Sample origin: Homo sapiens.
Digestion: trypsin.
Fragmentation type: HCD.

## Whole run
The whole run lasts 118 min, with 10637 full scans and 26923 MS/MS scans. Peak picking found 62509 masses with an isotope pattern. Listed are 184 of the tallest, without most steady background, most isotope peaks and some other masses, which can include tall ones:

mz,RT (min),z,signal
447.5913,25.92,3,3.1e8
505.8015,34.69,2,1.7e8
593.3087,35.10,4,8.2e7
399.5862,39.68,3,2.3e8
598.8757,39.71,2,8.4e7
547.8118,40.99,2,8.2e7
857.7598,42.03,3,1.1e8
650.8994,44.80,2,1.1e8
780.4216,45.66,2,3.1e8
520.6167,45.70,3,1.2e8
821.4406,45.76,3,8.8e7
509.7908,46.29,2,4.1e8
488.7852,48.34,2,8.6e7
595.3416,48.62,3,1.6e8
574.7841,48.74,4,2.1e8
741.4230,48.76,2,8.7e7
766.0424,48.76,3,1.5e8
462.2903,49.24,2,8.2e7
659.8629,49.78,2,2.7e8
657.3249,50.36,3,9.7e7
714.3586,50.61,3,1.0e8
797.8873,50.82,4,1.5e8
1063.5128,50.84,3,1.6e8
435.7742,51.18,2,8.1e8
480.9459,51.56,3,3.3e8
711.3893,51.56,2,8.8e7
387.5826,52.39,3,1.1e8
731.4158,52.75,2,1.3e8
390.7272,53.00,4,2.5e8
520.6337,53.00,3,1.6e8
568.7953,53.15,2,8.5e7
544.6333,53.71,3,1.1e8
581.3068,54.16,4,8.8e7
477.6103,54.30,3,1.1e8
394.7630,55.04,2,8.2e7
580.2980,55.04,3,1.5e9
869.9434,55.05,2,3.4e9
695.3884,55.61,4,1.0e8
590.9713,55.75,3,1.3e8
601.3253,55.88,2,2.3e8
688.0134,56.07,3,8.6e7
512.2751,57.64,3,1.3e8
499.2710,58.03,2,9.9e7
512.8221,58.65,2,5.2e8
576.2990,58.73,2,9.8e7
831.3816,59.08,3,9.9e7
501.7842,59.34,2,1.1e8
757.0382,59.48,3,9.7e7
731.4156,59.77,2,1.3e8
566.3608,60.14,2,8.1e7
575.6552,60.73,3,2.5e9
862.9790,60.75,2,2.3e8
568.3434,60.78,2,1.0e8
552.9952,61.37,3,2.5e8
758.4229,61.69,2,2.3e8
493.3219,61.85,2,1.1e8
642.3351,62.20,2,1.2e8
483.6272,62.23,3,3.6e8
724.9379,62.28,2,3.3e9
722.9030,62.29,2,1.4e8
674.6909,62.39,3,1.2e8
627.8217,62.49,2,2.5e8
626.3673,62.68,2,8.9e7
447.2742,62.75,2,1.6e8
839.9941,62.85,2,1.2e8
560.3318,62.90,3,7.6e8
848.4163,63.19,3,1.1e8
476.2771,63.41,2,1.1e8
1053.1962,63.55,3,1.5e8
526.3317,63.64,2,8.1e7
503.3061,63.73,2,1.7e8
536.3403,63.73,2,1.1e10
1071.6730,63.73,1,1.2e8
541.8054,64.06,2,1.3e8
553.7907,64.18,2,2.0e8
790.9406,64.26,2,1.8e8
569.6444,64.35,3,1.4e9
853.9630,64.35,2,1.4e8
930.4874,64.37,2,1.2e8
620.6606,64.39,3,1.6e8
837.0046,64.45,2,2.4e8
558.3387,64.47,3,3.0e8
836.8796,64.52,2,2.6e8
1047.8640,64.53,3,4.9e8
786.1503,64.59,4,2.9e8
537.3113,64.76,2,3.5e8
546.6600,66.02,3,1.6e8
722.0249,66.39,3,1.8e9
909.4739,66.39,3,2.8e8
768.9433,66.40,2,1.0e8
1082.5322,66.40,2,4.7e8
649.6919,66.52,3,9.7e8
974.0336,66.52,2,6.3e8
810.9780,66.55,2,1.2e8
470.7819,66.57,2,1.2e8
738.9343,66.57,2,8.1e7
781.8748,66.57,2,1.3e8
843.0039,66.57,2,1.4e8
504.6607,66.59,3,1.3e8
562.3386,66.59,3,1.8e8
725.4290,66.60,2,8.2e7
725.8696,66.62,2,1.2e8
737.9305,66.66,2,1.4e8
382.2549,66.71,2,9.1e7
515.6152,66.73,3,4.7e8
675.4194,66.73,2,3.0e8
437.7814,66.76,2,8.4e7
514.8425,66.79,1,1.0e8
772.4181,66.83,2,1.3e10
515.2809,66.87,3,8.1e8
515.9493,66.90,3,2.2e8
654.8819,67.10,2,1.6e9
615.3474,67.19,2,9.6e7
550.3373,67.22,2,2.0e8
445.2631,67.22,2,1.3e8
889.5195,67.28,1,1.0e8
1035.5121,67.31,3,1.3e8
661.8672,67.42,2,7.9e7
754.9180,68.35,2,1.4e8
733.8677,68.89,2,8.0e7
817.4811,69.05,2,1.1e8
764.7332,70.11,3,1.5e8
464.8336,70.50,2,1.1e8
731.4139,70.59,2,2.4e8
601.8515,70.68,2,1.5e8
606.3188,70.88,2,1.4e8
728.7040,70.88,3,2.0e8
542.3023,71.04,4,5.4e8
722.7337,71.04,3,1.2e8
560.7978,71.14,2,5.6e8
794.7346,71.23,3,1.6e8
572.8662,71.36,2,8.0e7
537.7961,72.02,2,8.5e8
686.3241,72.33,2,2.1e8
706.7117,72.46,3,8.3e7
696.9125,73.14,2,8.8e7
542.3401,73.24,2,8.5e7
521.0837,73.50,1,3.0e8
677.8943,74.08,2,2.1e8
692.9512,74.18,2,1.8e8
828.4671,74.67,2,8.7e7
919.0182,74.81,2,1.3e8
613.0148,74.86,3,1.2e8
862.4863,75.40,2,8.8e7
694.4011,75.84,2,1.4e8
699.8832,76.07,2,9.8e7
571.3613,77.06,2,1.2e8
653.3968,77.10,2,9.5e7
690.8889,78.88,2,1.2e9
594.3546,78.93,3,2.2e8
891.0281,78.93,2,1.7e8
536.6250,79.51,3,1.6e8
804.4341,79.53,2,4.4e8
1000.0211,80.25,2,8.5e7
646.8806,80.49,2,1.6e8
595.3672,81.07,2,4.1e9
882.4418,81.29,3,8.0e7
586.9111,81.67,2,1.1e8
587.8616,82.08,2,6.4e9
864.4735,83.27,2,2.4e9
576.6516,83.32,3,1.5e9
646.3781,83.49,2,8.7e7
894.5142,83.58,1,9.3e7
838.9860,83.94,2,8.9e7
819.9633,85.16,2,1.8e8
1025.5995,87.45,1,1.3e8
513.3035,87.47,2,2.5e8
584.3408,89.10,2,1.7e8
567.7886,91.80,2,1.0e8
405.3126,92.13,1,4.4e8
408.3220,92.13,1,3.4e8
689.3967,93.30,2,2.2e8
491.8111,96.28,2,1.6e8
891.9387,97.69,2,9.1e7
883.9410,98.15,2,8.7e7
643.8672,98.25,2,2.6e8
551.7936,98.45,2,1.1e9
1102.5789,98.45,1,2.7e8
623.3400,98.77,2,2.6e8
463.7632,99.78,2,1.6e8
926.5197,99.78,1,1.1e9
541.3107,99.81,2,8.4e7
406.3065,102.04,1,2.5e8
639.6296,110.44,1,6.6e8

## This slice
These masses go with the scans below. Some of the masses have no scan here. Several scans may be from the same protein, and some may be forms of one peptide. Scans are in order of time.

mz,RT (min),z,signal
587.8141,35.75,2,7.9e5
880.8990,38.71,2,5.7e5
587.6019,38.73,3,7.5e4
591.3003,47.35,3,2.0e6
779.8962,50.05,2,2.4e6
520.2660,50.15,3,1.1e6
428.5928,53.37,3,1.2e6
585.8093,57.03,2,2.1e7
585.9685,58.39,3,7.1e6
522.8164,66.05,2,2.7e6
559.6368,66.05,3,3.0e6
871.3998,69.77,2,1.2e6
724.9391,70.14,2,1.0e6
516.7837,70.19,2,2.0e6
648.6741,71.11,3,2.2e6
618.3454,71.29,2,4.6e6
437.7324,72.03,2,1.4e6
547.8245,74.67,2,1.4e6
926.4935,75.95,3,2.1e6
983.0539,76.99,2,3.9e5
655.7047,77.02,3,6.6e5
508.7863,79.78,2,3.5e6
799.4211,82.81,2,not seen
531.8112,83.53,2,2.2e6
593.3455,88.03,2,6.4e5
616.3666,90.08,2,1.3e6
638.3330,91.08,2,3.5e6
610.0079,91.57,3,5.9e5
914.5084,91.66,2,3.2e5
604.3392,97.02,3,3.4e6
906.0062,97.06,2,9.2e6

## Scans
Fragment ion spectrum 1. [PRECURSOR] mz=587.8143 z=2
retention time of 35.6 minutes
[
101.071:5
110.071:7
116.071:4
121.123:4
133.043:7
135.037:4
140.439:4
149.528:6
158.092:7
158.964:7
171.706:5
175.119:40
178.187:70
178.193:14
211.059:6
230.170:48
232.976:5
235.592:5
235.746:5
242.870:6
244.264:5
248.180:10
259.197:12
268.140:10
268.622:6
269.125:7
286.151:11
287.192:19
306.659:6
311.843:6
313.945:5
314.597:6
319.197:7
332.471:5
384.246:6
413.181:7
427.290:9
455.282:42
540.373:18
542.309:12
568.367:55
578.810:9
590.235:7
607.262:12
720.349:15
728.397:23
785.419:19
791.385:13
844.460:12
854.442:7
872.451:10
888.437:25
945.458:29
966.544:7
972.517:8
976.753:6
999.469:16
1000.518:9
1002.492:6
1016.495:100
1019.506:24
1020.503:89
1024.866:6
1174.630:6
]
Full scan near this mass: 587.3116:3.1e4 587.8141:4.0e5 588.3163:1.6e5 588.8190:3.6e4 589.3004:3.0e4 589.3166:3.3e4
Peak identities:
568.37 b4
230.17 tag ion
455.28 b3
175.12 y1
888.44 y8
728.40 b5
785.42 b6
287.19 b1
540.37 a4
720.35 y6
791.39 y7
259.20 a1
607.26 y5
844.46 a7
286.15 y2-NH3
872.45 b7
578.81 precursor-H2O 2+
427.29 a3
1000.52 b8
972.52 a8
590.24 y5-NH3
133.04 imm C(cam)
854.44 b7-H2O
158.09 y1-NH3
384.25 b2
101.07 imm Q
ID: [TMT6plex]-GPALC[Carbamidomethyl]GSQR
Match confidence: high, 99%
Protein: Latent-transforming growth factor beta-binding protein 4 (LTBP4, Q8N2S1)

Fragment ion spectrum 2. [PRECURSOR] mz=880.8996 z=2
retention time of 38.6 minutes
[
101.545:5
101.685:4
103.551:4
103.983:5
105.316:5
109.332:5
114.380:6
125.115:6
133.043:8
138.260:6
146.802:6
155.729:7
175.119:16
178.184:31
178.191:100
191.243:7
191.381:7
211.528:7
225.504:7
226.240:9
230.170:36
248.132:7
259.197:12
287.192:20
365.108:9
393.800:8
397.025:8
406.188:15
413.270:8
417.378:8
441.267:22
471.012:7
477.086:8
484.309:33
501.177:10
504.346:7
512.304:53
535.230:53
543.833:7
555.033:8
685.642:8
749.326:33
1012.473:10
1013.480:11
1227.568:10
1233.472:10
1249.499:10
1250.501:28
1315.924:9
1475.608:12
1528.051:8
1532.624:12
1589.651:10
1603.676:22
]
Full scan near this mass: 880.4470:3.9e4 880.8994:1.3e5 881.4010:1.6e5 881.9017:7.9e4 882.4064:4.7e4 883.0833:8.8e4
Peak identities:
512.30 b4
535.23 y4
230.17 tag ion
749.33 y6
484.31 a4
441.27 b3
287.19 b1
175.12 y1
406.19 y3
259.20 a1
1013.48 b8 13C
1249.50 y10
501.18 internal PC[Carbamidomethyl]QD
1012.47 b8
413.27 a3
133.04 imm C(cam)
ID: [TMT6plex]-GPGAPC[Carbamidomethyl]QDVDEC[Carbamidomethyl]AR
Match confidence: high, 99%
Protein: Latent-transforming growth factor beta-binding protein 4 (LTBP4, Q8N2S1)

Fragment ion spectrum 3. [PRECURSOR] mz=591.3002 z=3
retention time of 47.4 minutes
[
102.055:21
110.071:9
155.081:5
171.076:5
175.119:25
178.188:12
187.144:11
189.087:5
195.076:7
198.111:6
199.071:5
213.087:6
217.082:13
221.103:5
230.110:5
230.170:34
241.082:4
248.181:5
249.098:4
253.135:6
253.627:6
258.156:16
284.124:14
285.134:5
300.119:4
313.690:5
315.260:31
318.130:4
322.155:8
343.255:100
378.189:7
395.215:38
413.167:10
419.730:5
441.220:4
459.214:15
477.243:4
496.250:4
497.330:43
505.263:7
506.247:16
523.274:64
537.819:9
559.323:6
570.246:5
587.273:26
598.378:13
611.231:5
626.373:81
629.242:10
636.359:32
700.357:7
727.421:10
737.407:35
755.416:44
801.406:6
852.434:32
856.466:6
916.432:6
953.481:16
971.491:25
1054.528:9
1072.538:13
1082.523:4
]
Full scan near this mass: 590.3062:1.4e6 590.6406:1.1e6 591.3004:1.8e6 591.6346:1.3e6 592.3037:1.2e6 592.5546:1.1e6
Peak identities:
343.26 b1
626.37 b4
523.27 y4-CH4SO
755.42 b5
497.33 b3
395.22 y3-CH4SO
737.41 b5-H2O
230.17 tag ion
852.43 y7-CH4SO
636.36 y5-CH4SO
315.26 a1
587.27 y4
971.49 b7
175.12 y1
102.06 imm E
953.48 b7-H2O
258.16 y2-CH4SO
459.21 y3
284.12 internal PGE
217.08 internal TD
598.38 a4
1072.54 b8
629.24 internal PGEETD
413.17 internal PGEE
727.42 a5
1054.53 b8-H2O
110.07 imm H
322.16 y2
700.36 y5
856.47 b6
801.41 y6
198.11 y3-CH4SO 2+
916.43 y7
155.08 internal PG
199.07 internal TD-H2O
189.09 internal TD-CO
230.11 y3 2+
570.25 y4-NH3
300.12 internal TDT-H2O
1082.52 y9-CH4SO
318.13 internal TDT
ID: [TMT6plex]-IPGEETDTIQHM[Oxidation]R
Match confidence: high, 99%
Protein: Carnitine O-palmitoyltransferase 1, liver isoform (CPT1A, P50416)

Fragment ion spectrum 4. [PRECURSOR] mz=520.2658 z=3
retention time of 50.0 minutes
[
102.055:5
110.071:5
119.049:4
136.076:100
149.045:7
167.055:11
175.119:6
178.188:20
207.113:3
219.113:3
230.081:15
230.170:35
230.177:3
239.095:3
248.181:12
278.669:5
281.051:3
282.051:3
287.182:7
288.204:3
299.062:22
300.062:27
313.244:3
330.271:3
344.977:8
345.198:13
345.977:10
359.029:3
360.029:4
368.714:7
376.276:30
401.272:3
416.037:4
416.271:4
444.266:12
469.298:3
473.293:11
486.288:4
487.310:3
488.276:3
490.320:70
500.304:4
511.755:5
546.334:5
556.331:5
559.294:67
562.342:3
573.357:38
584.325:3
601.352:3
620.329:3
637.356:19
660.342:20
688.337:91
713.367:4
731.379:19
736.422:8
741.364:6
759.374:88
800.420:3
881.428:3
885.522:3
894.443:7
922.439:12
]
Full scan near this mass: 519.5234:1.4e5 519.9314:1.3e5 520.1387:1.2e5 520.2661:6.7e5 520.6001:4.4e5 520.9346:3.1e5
Peak identities:
136.08 imm Y
688.34 b4
759.37 b5
490.32 y2
559.29 b3
573.36 y3-CH4SO
230.17 tag ion
376.28 y1
660.34 a4
731.38 a5
637.36 y3
345.20 b1
922.44 b6
444.27 b2
473.29 y2-NH3
736.42 y4-CH4SO
894.44 a6
741.36 b5-H2O
102.06 imm E
416.27 a2
620.33 y3-NH3
800.42 y4
ID: [TMT6plex]-DVDEAYM[Oxidation]NK[TMT6plex]
Match confidence: high, 99%
Protein: Keratin, type II cytoskeletal 8 (KRT8, P05787) (or a close relative)

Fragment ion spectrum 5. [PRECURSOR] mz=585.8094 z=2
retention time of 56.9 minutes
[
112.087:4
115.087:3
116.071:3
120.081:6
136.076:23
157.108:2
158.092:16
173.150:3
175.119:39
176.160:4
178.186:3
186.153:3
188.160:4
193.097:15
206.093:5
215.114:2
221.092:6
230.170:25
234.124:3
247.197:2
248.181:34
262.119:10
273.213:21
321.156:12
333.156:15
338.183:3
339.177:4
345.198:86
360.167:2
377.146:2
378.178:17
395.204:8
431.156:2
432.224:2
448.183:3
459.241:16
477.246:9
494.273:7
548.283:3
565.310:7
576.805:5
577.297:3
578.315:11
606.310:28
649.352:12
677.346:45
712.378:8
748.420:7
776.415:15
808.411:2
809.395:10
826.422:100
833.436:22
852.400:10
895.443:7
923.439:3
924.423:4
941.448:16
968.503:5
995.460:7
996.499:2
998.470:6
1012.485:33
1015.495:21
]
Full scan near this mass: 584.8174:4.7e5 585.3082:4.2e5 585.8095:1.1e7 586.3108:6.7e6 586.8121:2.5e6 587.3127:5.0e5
Peak identities:
826.42 y6
345.20 b1
175.12 y1
606.31 b3
230.17 tag ion
136.08 imm Y
833.44 b5
459.24 b2
158.09 y1-NH3
321.16 y2-NH3
578.32 a3
262.12 internal NF
809.40 y6-NH3
712.38 y5
565.31 y4
120.08 imm F
968.50 a6
576.81 precursor-H2O 2+
112.09 imm R-NH3
338.18 y2
234.12 internal NF-CO
548.28 y4-NH3
577.30 precursor-NH3 2+
996.50 b6
157.11 y1-H2O
ID: [TMT6plex]-DNFINYR
Match confidence: fairly high, 95%
Protein: ATP-dependent RNA helicase DHX15 (DHX15, O43143)

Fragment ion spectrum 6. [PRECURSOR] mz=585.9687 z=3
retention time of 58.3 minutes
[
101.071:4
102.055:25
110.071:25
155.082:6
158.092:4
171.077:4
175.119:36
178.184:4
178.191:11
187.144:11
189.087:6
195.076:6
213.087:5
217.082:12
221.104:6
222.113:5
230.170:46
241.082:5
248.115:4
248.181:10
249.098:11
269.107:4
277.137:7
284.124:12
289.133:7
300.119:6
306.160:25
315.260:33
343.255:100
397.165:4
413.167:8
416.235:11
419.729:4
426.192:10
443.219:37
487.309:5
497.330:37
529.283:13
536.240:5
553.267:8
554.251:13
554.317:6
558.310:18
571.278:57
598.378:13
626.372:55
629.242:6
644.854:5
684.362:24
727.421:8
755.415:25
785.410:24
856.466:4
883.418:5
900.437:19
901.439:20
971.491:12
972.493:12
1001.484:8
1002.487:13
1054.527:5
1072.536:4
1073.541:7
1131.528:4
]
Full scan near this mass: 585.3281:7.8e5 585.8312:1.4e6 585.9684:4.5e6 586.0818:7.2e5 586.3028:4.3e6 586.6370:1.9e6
Relative to scan 3, this peptide measures about 15.99 Da lighter. Shared peaks include that scan's b1, b3, b4, b5, b6, b7, b8 and y1. Moved by the same mass, divided by the ion's charge: scan 3's y2 to 306.16, y3 to 443.22, y3 2+ to 222.11, y4 to 571.28, y5 to 684.36.
Peak identities:
343.26 b1
571.28 y4
626.37 b4
230.17 tag ion
497.33 b3
443.22 y3
175.12 y1
315.26 a1
110.07 imm H
102.06 imm E
306.16 y2
755.42 b5
785.41 y6
684.36 y5
901.44 y7 13C
900.44 y7
554.25 y4-NH3
598.38 a4
217.08 internal TD
972.49 b7 13C
284.12 internal PGE
971.49 b7
426.19 y3-NH3
727.42 a5
413.17 internal PGEE
553.27 y4-H2O
1001.48 y8
289.13 y2-NH3
629.24 internal PGEETD
189.09 internal TD-CO
155.08 internal PG
222.11 y3 2+
1054.53 b8-H2O
883.42 y7-NH3
158.09 y1-NH3
269.11 internal HM
856.47 b6
1072.54 b8
397.17 internal QHM
101.07 imm Q
ID: [TMT6plex]-IPGEETDTIQHMR
Match confidence: high, 99%
Protein: Carnitine O-palmitoyltransferase 1, liver isoform (CPT1A, P50416)

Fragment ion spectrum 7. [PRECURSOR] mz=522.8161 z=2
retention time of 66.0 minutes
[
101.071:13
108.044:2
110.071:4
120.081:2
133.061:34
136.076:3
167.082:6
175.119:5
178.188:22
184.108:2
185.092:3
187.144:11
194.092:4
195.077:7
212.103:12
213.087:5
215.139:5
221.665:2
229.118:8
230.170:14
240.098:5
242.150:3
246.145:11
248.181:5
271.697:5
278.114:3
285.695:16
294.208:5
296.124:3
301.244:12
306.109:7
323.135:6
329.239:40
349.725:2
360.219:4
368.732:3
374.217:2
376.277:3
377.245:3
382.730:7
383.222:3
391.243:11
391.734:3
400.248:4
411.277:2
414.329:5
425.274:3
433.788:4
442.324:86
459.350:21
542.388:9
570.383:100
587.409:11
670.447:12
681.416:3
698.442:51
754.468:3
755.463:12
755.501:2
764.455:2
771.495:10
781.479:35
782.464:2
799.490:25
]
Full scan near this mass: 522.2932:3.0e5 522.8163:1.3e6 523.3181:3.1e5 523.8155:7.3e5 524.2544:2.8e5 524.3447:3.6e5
Peak identities:
570.38 b3
442.32 b2
698.44 b4
329.24 b1
781.48 b5-H2O
133.06 y1
799.49 b5
230.17 tag ion
101.07 imm Q
670.45 a4
301.24 a1
246.15 y2
187.14 internal TL-CO
771.50 a5
542.39 a3
229.12 y2-NH3
215.14 internal TL
414.33 a2
242.15 internal LQ
681.42 b4-NH3
782.46 b5-NH3
ID: [TMT6plex]-VLQQTLN
Match confidence: high, 99%
Protein: Importin-7 (IPO7, O95373)

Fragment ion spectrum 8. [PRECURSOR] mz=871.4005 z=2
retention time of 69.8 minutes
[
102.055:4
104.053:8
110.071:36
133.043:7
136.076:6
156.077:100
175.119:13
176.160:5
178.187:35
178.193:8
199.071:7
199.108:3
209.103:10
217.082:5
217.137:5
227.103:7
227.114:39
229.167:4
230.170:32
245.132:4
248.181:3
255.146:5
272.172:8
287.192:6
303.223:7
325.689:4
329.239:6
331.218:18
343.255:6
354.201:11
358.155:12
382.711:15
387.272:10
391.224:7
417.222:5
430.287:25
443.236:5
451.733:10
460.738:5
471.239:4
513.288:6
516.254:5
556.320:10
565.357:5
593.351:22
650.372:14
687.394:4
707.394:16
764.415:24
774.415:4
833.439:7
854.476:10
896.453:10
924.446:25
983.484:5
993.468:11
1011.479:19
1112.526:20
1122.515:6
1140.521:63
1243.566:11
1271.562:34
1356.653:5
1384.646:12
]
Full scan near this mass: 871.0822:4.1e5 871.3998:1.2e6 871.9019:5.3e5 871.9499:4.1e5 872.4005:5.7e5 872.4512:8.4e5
Peak identities:
156.08 y1
1140.52 b9
227.11 y2
110.07 imm H
1271.56 b10
230.17 tag ion
430.29 b2
924.45 b7
764.42 b6
593.35 b3
1112.53 a9
1011.48 b8
331.22 b1
707.39 b5
650.37 b4
358.16 y3
1384.65 b11
993.47 b8-H2O
1243.57 a10
209.10 y2-H2O
896.45 a7
104.05 imm M
133.04 imm C(cam)
199.07 internal SE-H2O
303.22 a1
136.08 imm Y
1122.52 b9-H2O
217.08 internal SE
983.48 a8
1356.65 a11
217.14 internal ML-CO
565.36 a3
245.13 internal ML
102.06 imm E
471.24 y4
ID: [TMT6plex]-TVYGGGC[Carbamidomethyl]SEMLMAH
Match confidence: high, 99%
Protein: T-complex protein 1 subunit beta (CCT2, P78371)

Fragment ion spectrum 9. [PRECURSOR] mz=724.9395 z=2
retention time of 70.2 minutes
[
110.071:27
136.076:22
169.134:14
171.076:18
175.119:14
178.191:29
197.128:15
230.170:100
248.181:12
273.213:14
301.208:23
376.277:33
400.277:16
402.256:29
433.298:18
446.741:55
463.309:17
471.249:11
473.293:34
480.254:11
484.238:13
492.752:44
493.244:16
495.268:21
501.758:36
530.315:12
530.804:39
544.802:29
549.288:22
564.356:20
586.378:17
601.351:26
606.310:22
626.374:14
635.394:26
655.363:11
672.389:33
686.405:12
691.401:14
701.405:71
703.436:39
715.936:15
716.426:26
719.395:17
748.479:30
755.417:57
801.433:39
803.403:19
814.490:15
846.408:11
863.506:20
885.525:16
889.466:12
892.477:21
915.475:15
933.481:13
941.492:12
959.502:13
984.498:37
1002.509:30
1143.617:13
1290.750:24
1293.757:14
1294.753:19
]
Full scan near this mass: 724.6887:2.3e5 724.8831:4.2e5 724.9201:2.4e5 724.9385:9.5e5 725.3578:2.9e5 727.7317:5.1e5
Peak identities:
230.17 tag ion
701.41 b5
473.29 b3
376.28 y1
748.48 y5
402.26 b2
635.39 y4
716.43 precursor-NH3 2+
301.21 b1
564.36 y3
863.51 y6
586.38 b4
463.31 y2
885.53 b7
814.49 b6
715.94 precursor-H2O 2+
273.21 a1
ID: [TMT6plex]-ATAIDIATSK[TMT6plex]
Match confidence: high, 99%
Protein: Heat shock 70 kDa protein 12A (HSPA12A, O43301)

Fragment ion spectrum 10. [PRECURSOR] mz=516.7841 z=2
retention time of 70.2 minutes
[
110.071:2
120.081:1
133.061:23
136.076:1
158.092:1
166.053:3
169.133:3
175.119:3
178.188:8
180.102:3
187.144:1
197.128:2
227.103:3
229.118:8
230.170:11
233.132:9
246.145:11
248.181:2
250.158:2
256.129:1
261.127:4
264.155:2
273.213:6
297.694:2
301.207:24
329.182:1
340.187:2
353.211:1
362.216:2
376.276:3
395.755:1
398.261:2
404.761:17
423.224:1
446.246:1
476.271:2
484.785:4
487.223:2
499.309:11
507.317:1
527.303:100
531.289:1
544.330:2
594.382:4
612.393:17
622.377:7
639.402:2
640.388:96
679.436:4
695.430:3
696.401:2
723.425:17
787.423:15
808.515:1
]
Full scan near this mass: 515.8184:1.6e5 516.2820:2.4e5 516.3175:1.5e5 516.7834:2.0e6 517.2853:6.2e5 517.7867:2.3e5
Peak identities:
527.30 b3
640.39 b4
301.21 b1
133.06 y1
612.39 a4
723.43 b5-CH4SO
787.42 b5
246.15 y2
499.31 a3
230.17 tag ion
233.13 internal IM[Oxidation]-CO
229.12 y2-NH3
622.38 b4-H2O
273.21 a1
261.13 internal IM[Oxidation]
484.79 precursor-CH4SO 2+
227.10 internal PE
487.22 internal PEIM[Oxidation]
398.26 b2
340.19 internal PEI
329.18 y3-CH4SO
ID: [TMT6plex]-APEIM[Oxidation]LN
Match confidence: high, 99%
Protein: Mitogen-activated protein kinase 1 (MAPK1, P28482) (or a close relative)

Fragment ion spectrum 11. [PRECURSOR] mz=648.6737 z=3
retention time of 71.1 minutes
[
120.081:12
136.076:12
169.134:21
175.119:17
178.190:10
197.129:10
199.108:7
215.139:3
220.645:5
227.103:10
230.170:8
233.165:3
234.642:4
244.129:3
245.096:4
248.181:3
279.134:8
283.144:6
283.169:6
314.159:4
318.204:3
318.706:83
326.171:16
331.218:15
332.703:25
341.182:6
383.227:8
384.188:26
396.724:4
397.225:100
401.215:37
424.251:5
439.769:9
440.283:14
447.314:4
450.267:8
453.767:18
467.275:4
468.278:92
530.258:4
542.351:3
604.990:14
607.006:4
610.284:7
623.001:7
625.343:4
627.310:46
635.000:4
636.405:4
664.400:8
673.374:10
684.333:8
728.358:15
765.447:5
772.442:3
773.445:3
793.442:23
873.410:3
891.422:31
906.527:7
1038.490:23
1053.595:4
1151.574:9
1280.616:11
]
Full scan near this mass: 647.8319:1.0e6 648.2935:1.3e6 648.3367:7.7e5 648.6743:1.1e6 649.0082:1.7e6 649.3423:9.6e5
Peak identities:
397.23 b5 2+
468.28 b2
627.31 y5
401.22 y3
891.42 y7
384.19 y3-NH3
332.70 b4 2+
793.44 b5
1038.49 y8
169.13 internal PV-CO
453.77 b6 2+
175.12 y1
326.17 internal PVE
728.36 y6
331.22 b1
440.28 a2
136.08 imm Y
120.08 imm F
1280.62 y10
227.10 internal PE
197.13 internal PV
1151.57 y9
230.17 tag ion
664.40 b4
450.27 b2-H2O
610.28 y5-NH3
199.11 internal TP
906.53 b6
283.17 b3 2+
765.45 a5
636.41 a4
530.26 y4
234.64 b2 2+
1053.60 b7
314.16 y5 2+
873.41 y7-H2O
ID: [TMT6plex]-THPVEIFYTPEPER
Match confidence: high, 99%
Protein: ATP-dependent RNA helicase DHX15 (DHX15, O43143)

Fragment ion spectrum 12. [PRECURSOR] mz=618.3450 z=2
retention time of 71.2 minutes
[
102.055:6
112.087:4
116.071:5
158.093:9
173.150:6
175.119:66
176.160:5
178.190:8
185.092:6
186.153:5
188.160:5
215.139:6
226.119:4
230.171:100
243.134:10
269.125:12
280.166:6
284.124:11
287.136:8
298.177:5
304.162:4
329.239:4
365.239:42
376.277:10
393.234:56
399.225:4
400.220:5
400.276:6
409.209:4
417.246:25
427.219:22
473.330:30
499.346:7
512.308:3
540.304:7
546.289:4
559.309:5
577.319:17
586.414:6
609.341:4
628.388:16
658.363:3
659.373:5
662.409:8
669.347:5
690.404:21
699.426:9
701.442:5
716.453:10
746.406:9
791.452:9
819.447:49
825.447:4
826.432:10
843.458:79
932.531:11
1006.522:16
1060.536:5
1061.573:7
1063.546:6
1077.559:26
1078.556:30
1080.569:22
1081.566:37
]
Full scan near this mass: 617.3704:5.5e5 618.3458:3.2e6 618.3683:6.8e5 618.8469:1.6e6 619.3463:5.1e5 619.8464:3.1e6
Peak identities:
230.17 tag ion
843.46 y7
175.12 y1
393.23 b1
819.45 b5
365.24 a1
417.25 y3
427.22 internal PSLE
690.40 b4
577.32 b3
932.53 b6
826.43 y7-NH3
243.13 internal LE
158.09 y1-NH3
791.45 a5
746.41 y6
662.41 a4
287.14 y2-NH3
1061.57 b7
540.30 internal PSLEL
102.06 imm E
185.09 internal PS
280.17 internal PSL-H2O
215.14 internal LE-CO
298.18 internal PSL
400.22 y3-NH3
669.35 internal PSLELE
559.31 b3-H2O
659.37 y5
825.45 y7-H2O
304.16 y2
546.29 y4
609.34 precursor-H2O 2+
112.09 imm R-NH3
ID: [TMT6plex]-YPSLELER
Match confidence: high, 99%
Protein: Heterochromatin protein 1-binding protein 3 (HP1BP3, Q5SSJ5)

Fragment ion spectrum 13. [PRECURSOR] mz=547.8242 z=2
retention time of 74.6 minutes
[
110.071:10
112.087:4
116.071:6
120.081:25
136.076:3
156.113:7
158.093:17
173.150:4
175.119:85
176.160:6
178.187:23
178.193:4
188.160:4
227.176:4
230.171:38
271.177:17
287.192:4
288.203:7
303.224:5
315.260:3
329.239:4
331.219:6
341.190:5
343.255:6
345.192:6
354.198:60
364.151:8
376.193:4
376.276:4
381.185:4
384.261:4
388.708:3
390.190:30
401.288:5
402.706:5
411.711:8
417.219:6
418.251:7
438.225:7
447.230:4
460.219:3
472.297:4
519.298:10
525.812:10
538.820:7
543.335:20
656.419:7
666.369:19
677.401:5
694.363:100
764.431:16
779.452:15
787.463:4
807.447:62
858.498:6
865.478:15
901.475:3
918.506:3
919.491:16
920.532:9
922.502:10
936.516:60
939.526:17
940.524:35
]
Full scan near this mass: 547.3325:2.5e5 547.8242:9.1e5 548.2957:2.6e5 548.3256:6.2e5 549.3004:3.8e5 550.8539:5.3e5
Peak identities:
694.36 b4
175.12 y1
807.45 b5
230.17 tag ion
120.08 imm F
666.37 a4
271.18 y2-NH3
158.09 y1-NH3
764.43 y6
779.45 a5
519.30 a3
920.53 b6
364.15 internal SEF
418.25 b2
288.20 y2
538.82 precursor-H2O 2+
331.22 b1
401.29 y3
303.22 a1
677.40 y5
112.09 imm R-NH3
384.26 y3-NH3
227.18 internal LL
ID: [TMT6plex]-TSEFLLR
Match confidence: fairly high, 90%
Protein: Calpain-6 (CAPN6, Q9Y6Q1)

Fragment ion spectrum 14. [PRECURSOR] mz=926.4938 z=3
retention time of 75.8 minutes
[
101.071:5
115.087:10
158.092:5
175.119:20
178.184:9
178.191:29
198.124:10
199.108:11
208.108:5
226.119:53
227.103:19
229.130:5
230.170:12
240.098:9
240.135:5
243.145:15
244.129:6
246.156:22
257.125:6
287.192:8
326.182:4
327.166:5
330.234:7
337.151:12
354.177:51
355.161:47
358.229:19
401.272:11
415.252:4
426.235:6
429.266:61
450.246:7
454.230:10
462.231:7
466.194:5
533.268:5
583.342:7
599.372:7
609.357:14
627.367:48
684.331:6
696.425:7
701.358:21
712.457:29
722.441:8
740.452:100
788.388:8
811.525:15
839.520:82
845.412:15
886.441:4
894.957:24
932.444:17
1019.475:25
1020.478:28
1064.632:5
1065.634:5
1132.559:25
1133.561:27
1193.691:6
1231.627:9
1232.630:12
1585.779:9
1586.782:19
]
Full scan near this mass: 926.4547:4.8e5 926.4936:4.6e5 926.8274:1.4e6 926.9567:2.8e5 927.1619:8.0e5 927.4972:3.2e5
Peak identities:
740.45 b6
839.52 b7
429.27 b3
226.12 internal PQ
354.18 internal PQQ
627.37 b5
355.16 internal QPE
712.46 a6
1020.48 y11 13C
1133.56 y12 13C
1019.48 y11
1132.56 y12
246.16 y2
701.36 y7
175.12 y1
358.23 b2
227.10 internal PE
932.44 y10
811.53 a7
845.41 y9
609.36 b5-H2O
230.17 tag ion
1232.63 y13 13C
337.15 internal QPE-H2O
401.27 a3
199.11 internal PT
198.12 internal PQ-CO
454.23 internal PEQV
1231.63 y13
1585.78 y16
788.39 y8
287.19 b1
722.44 b6-H2O
599.37 a5
330.23 a2
462.23 y4
257.13 internal QQ
684.33 y7-NH3
229.13 y2-NH3
1065.63 b9 13C
327.17 internal SPAA
158.09 y1-NH3
101.07 imm Q
1064.63 b9
533.27 y5
240.14 internal AAP
ID: [TMT6plex]-GAAPTLVPQQPEQVLSSGSPAASEAR
Match confidence: high, 99%
Protein: Pro-interleukin-16 (IL16, Q14005)

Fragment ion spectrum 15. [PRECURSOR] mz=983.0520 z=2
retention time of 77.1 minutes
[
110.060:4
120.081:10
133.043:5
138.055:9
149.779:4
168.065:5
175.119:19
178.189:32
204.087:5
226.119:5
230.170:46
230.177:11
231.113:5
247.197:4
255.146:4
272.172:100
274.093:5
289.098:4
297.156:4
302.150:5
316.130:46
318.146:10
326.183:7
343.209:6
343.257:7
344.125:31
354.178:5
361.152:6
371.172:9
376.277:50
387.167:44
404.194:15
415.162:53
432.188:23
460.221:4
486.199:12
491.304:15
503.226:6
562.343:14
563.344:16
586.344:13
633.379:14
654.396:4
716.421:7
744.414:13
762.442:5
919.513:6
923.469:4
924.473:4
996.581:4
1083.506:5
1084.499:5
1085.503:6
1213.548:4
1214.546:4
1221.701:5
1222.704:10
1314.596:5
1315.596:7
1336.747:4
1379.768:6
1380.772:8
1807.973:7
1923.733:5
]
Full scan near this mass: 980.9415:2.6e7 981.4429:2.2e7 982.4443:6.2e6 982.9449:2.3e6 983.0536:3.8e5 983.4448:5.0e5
Peak identities:
230.17 tag ion
175.12 y1
586.34 b3
744.41 b5
1380.77 y14 13C
326.18 y3-NH3
716.42 a5
343.26 b1
343.21 y3
1379.77 y14
1221.70 y12
654.40 y6
996.58 y10
ID: [TMT6plex]-LQDGTPQAALSPLTPAR
Match confidence: fairly high, 85%
Protein: Smoothelin (SMTN, P53814)

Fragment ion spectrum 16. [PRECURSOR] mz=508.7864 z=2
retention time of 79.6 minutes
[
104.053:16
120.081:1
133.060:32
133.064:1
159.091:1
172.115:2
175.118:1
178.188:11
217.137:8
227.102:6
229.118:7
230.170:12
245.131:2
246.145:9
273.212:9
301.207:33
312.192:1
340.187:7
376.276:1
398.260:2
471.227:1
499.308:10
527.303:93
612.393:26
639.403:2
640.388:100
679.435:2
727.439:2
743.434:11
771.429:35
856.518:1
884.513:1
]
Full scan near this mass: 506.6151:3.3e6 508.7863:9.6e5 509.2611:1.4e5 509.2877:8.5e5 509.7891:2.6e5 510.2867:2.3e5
Relative to scan 10, the neutral mass is about 16.00 Da lighter. The peaks in common include scan 10's b1, b2, b3, b4, y1 and y2. Shifted by that mass: that scan's b5 to 771.43.
Peak identities:
640.39 b4
527.30 b3
771.43 b5
301.21 b1
133.06 y1
612.39 a4
104.05 imm M
230.17 tag ion
743.43 a5
499.31 a3
273.21 a1
246.15 y2
217.14 internal IM-CO
340.19 internal PEI
229.12 y2-NH3
227.10 internal PE
245.13 internal IM
398.26 b2
856.52 a6
471.23 internal PEIM
884.51 b6
ID: [TMT6plex]-APEIMLN
Match confidence: high, 99%
Protein: Mitogen-activated protein kinase 1 (MAPK1, P28482) (or a close relative)

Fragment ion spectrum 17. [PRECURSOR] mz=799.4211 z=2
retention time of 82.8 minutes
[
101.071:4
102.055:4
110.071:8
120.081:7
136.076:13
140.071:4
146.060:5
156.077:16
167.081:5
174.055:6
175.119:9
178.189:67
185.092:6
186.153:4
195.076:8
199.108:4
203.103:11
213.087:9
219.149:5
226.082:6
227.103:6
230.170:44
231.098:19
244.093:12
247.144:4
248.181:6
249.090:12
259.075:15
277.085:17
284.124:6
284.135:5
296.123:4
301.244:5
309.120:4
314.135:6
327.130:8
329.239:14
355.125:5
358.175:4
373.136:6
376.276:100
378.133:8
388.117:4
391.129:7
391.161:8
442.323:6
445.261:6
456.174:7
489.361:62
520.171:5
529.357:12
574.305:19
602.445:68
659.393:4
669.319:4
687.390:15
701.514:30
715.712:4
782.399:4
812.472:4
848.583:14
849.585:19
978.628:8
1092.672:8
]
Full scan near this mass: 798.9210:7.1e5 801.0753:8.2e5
Peak identities:
376.28 y1
602.45 y3
489.36 y2
230.17 tag ion
701.51 y4
231.10 b2
848.58 y5
203.10 a2
213.09 b2-H2O
378.13 b3
391.16 internal NEF
391.13 internal M[Oxidation]EN
120.08 imm F
314.14 b3-CH4SO
373.14 internal ENE
355.13 internal ENE-H2O
520.17 internal EM[Oxidation]EN
102.06 imm E
ID: TEM[Oxidation]ENEFVLIK[TMT6plex]
Match confidence: high, 99%
Protein: Keratin, type II cytoskeletal 8 (KRT8, P05787) (or a close relative)

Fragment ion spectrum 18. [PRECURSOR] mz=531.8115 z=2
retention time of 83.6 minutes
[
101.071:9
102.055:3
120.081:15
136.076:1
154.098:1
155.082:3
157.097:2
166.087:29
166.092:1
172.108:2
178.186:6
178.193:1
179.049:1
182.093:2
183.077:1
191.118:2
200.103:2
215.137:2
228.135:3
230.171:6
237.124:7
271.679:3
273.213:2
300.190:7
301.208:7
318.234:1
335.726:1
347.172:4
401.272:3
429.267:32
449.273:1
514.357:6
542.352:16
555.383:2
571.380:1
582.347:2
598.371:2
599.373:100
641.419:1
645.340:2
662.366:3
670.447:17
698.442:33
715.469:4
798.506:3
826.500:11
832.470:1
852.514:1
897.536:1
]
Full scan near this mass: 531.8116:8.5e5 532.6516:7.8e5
Peak identities:
599.37 b4
698.44 b5
429.27 b2
166.09 y1
670.45 a5
542.35 b3
120.08 imm F
826.50 b6
101.07 imm Q
237.12 y2
301.21 b1
230.17 tag ion
514.36 a3
347.17 y3-H2O
401.27 a2
228.14 internal VQ
798.51 a6
273.21 a1
200.10 internal QA
582.35 b4-NH3
172.11 internal QA-CO
157.10 internal GV
571.38 a4
897.54 b7
ID: [TMT6plex]-AQLGVQAF
Match confidence: high, 99%
Protein: T-complex protein 1 subunit zeta (CCT6A, P40227)

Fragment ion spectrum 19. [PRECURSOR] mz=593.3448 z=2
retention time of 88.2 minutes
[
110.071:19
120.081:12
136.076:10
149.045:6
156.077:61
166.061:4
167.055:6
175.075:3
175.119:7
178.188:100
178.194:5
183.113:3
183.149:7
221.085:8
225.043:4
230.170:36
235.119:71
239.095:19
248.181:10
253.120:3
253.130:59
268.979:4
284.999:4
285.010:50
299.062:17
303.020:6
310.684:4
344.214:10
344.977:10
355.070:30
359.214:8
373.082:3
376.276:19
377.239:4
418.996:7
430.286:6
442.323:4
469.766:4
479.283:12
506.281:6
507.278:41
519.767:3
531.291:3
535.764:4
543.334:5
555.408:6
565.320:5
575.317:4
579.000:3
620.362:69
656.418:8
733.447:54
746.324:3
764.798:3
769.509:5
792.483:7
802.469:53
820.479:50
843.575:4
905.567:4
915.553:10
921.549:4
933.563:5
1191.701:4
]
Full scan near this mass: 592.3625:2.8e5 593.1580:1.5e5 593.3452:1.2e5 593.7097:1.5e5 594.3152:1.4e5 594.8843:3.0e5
Peak identities:
235.12 y2-H2O
620.36 b3
156.08 y1
253.13 y2
733.45 b4
802.47 b5-H2O
820.48 b5
507.28 b2
230.17 tag ion
110.07 imm H
479.28 a2
915.55 b6-H2O
344.21 b1
136.08 imm Y
792.48 a5
933.56 b6
905.57 a6
ID: [TMT6plex]-NYLLSLPH
Match confidence: high, 99%
Protein: Mitogen-activated protein kinase 1 (MAPK1, P28482)

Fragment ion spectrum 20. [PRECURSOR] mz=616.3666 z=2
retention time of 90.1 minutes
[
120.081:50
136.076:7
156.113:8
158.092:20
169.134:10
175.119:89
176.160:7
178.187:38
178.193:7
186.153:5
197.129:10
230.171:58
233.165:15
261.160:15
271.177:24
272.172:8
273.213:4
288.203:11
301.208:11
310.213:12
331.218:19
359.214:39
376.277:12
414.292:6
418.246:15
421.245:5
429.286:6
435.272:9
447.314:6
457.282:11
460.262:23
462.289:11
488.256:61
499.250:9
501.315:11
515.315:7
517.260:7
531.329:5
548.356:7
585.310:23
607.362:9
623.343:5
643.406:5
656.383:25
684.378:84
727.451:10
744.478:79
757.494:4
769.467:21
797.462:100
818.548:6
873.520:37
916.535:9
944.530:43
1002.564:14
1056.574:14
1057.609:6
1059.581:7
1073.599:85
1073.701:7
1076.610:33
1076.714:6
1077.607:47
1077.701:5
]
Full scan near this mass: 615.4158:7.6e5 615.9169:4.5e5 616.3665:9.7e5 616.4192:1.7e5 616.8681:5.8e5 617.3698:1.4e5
Peak identities:
797.46 b5
175.12 y1
684.38 b4
744.48 y6
488.26 b2
230.17 tag ion
120.08 imm F
944.53 b6
359.21 b1
873.52 y7
656.38 a4
271.18 y2-NH3
460.26 a2
585.31 b3
769.47 a5
158.09 y1-NH3
331.22 a1
418.25 y3-NH3
261.16 internal LF
233.17 internal LF-CO
310.21 internal PVL
288.20 y2
457.28 internal PVLF
169.13 internal PV-CO
727.45 y6-NH3
197.13 internal PV
435.27 y3
916.54 a6
607.36 precursor-H2O 2+
548.36 y4
1057.61 b7
531.33 y4-NH3
ID: [TMT6plex]-EEPVLFLR
Match confidence: high, 99%
Protein: Paladin (PALD1, Q9ULE6)

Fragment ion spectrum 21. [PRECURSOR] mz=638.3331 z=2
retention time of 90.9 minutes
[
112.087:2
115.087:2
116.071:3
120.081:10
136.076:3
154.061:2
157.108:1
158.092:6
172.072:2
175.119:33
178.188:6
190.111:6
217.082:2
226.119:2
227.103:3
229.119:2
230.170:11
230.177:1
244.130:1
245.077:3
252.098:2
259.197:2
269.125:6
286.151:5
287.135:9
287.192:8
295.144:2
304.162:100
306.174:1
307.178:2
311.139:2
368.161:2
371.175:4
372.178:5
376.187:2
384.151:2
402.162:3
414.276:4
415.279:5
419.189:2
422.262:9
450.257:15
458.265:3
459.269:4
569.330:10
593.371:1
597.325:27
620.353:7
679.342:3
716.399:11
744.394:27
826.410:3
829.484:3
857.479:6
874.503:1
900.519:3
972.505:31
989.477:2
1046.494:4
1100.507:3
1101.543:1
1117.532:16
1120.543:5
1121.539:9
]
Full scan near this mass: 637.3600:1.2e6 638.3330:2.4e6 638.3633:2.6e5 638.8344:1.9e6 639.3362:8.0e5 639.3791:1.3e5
Peak identities:
304.16 y2
175.12 y1
972.51 b6
597.33 b3
744.39 b4
450.26 b2
230.17 tag ion
716.40 a4
120.08 imm F
569.33 a3
422.26 a2
287.14 y2-NH3
287.19 b1
857.48 b5
158.09 y1-NH3
286.15 y2-H2O
679.34 y5
826.41 y6
402.16 y3-NH3
829.48 a5
136.08 imm Y
245.08 internal DE
217.08 internal DE-CO
112.09 imm R-NH3
259.20 a1
989.48 y7
376.19 internal FLD
419.19 y3
295.14 internal FF
229.12 internal LD
311.14 internal YF
1101.54 b7
157.11 y1-H2O
ID: [TMT6plex]-GYFFLDER
Match confidence: high, 99%
Protein: PDZ and LIM domain protein 4 (PDLIM4, P50479)

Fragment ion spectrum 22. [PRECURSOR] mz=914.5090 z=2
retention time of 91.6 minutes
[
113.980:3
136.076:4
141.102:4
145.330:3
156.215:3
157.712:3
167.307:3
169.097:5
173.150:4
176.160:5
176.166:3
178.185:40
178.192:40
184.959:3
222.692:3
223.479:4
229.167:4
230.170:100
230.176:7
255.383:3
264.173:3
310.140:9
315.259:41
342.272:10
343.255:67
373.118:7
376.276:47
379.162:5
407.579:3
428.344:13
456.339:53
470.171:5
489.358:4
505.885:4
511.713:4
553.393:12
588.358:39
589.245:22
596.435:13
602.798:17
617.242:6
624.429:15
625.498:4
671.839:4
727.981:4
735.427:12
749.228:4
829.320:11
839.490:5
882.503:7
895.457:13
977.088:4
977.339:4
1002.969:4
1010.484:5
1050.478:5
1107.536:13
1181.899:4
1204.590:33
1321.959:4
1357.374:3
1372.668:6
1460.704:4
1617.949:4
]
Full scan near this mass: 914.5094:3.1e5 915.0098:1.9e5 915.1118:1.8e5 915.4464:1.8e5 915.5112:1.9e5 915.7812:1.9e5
Peak identities:
230.17 tag ion
343.26 b1
456.34 b2
376.28 y1
315.26 a1
588.36 y3
1204.59 y8
602.80 y8 2+
624.43 b4
428.34 a2
596.44 a4
1107.54 y7
895.46 y5
553.39 b3
735.43 y4
310.14 internal PPD
373.12 internal PDC[Carbamidomethyl]
617.24 internal PPDC[Carbamidomethyl]F
1372.67 y10
169.10 internal PA
470.17 internal PPDC[Carbamidomethyl]
1010.48 y6
141.10 internal PA-CO
ID: [TMT6plex]-ILPAPPDC[Carbamidomethyl]FPDK[TMT6plex]
Match confidence: high, 99%
Protein: Filamin-C (FLNC, Q14315)

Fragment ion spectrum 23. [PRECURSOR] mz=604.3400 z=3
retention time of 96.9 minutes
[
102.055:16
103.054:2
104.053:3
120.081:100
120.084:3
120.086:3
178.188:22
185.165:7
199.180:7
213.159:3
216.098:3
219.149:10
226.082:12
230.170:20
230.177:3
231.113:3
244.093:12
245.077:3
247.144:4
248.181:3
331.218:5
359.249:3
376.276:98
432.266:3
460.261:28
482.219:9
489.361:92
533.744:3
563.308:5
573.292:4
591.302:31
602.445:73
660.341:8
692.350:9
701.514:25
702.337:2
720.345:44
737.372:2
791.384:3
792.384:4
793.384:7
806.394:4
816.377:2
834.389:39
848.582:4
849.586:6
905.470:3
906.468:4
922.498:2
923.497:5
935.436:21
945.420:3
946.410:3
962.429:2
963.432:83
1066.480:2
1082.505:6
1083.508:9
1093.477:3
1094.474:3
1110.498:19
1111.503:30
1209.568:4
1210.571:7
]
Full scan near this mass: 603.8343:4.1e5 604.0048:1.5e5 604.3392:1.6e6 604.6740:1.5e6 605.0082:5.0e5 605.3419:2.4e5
Relative to scan 17, the neutral mass is about 213.17 Da heavier. Shared peaks include scan 17's y1, y2, y3, y4 and y5. Moved by the same mass: that scan's b3 to 591.30.
Peak identities:
120.08 imm F
376.28 y1
489.36 y2
963.43 b6
602.45 y3
720.35 b4
834.39 b5
591.30 b3
460.26 b2
701.51 y4
935.44 a6
230.17 tag ion
1110.50 b7
102.06 imm E
226.08 internal EN-H2O
244.09 internal EN
219.15 internal FV-CO
692.35 a4
185.17 internal VL-CO
1082.51 a7
331.22 b1
563.31 a3
806.39 a5
1209.57 b8
247.14 internal FV
848.58 y5
573.29 b3-H2O
946.41 b6-NH3
1094.47 b7-NH3 13C
432.27 a2
104.05 imm M
213.16 internal VL
216.10 internal EN-CO
359.25 y1-NH3
1093.48 b7-NH3
945.42 b6-H2O
702.34 b4-H2O
816.38 b5-H2O
ID: [TMT6plex]-TEMENEFVLIK[TMT6plex]
Match confidence: high, 99%
Protein: Keratin, type II cytoskeletal 8 (KRT8, P05787) (or a close relative)

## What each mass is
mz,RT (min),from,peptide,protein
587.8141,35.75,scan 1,[TMT6plex]-GPALC[Carbamidomethyl]GSQR,LTBP4
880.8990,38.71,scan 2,[TMT6plex]-GPGAPC[Carbamidomethyl]QDVDEC[Carbamidomethyl]AR,LTBP4
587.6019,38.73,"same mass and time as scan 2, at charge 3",[TMT6plex]-GPGAPC[Carbamidomethyl]QDVDEC[Carbamidomethyl]AR,LTBP4
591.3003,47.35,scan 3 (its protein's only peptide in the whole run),[TMT6plex]-IPGEETDTIQHM[Oxidation]R,CPT1A (rests on one peptide)
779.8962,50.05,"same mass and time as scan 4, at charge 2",[TMT6plex]-DVDEAYM[Oxidation]NK[TMT6plex],KRT8 (or a close relative)
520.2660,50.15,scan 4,[TMT6plex]-DVDEAYM[Oxidation]NK[TMT6plex],KRT8 (or a close relative)
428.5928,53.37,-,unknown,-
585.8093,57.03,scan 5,[TMT6plex]-DNFINYR,DHX15
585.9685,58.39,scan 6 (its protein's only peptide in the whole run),[TMT6plex]-IPGEETDTIQHMR,CPT1A (rests on one peptide)
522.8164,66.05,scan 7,[TMT6plex]-VLQQTLN,IPO7
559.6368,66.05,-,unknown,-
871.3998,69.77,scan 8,[TMT6plex]-TVYGGGC[Carbamidomethyl]SEMLMAH,CCT2
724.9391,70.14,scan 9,[TMT6plex]-ATAIDIATSK[TMT6plex],HSPA12A
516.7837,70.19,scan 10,[TMT6plex]-APEIM[Oxidation]LN,MAPK1 (or a close relative)
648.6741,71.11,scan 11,[TMT6plex]-THPVEIFYTPEPER,DHX15
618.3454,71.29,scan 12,[TMT6plex]-YPSLELER,HP1BP3
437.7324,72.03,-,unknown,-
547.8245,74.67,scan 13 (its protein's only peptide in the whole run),[TMT6plex]-TSEFLLR,CAPN6 (rests on one peptide)
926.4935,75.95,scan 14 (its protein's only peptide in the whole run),[TMT6plex]-GAAPTLVPQQPEQVLSSGSPAASEAR,IL16 (rests on one peptide)
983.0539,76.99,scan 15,[TMT6plex]-LQDGTPQAALSPLTPAR,SMTN
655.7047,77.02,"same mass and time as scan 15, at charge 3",[TMT6plex]-LQDGTPQAALSPLTPAR,SMTN
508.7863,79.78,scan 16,[TMT6plex]-APEIMLN,MAPK1 (or a close relative)
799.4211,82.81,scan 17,TEM[Oxidation]ENEFVLIK[TMT6plex],KRT8 (or a close relative)
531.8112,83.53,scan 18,[TMT6plex]-AQLGVQAF,CCT6A
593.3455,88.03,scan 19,[TMT6plex]-NYLLSLPH,MAPK1
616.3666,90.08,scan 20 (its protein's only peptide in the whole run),[TMT6plex]-EEPVLFLR,PALD1 (rests on one peptide)
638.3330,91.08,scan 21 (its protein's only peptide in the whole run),[TMT6plex]-GYFFLDER,PDLIM4 (rests on one peptide)
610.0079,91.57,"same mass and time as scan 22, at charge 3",[TMT6plex]-ILPAPPDC[Carbamidomethyl]FPDK[TMT6plex],FLNC
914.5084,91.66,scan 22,[TMT6plex]-ILPAPPDC[Carbamidomethyl]FPDK[TMT6plex],FLNC
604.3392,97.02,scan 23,[TMT6plex]-TEMENEFVLIK[TMT6plex],KRT8 (or a close relative)
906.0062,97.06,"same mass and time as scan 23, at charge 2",[TMT6plex]-TEMENEFVLIK[TMT6plex],KRT8 (or a close relative)

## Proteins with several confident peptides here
- Scans 1 and 2: 2 peptides of Latent-transforming growth factor beta-binding protein 4 (LTBP4, Q8N2S1). These scans cover residues 745-758 and 969-977 of its 1624 residues.
- Scans 4, 17 and 23: 2 peptides of Keratin, type II cytoskeletal 8 (KRT8, P05787). These scans cover residues 187-197 and 199-207 of its 483 residues.
- Scans 5 and 11: 2 peptides of ATP-dependent RNA helicase DHX15 (DHX15, O43143). These scans cover residues 316-329 and 646-652 of its 795 residues.
- Scans 10, 16 and 19: 2 peptides of Mitogen-activated protein kinase 1 (MAPK1, P28482). These scans cover residues 195-201 and 262-269 of its 360 residues. 1 of the peptides could also come from a close relative.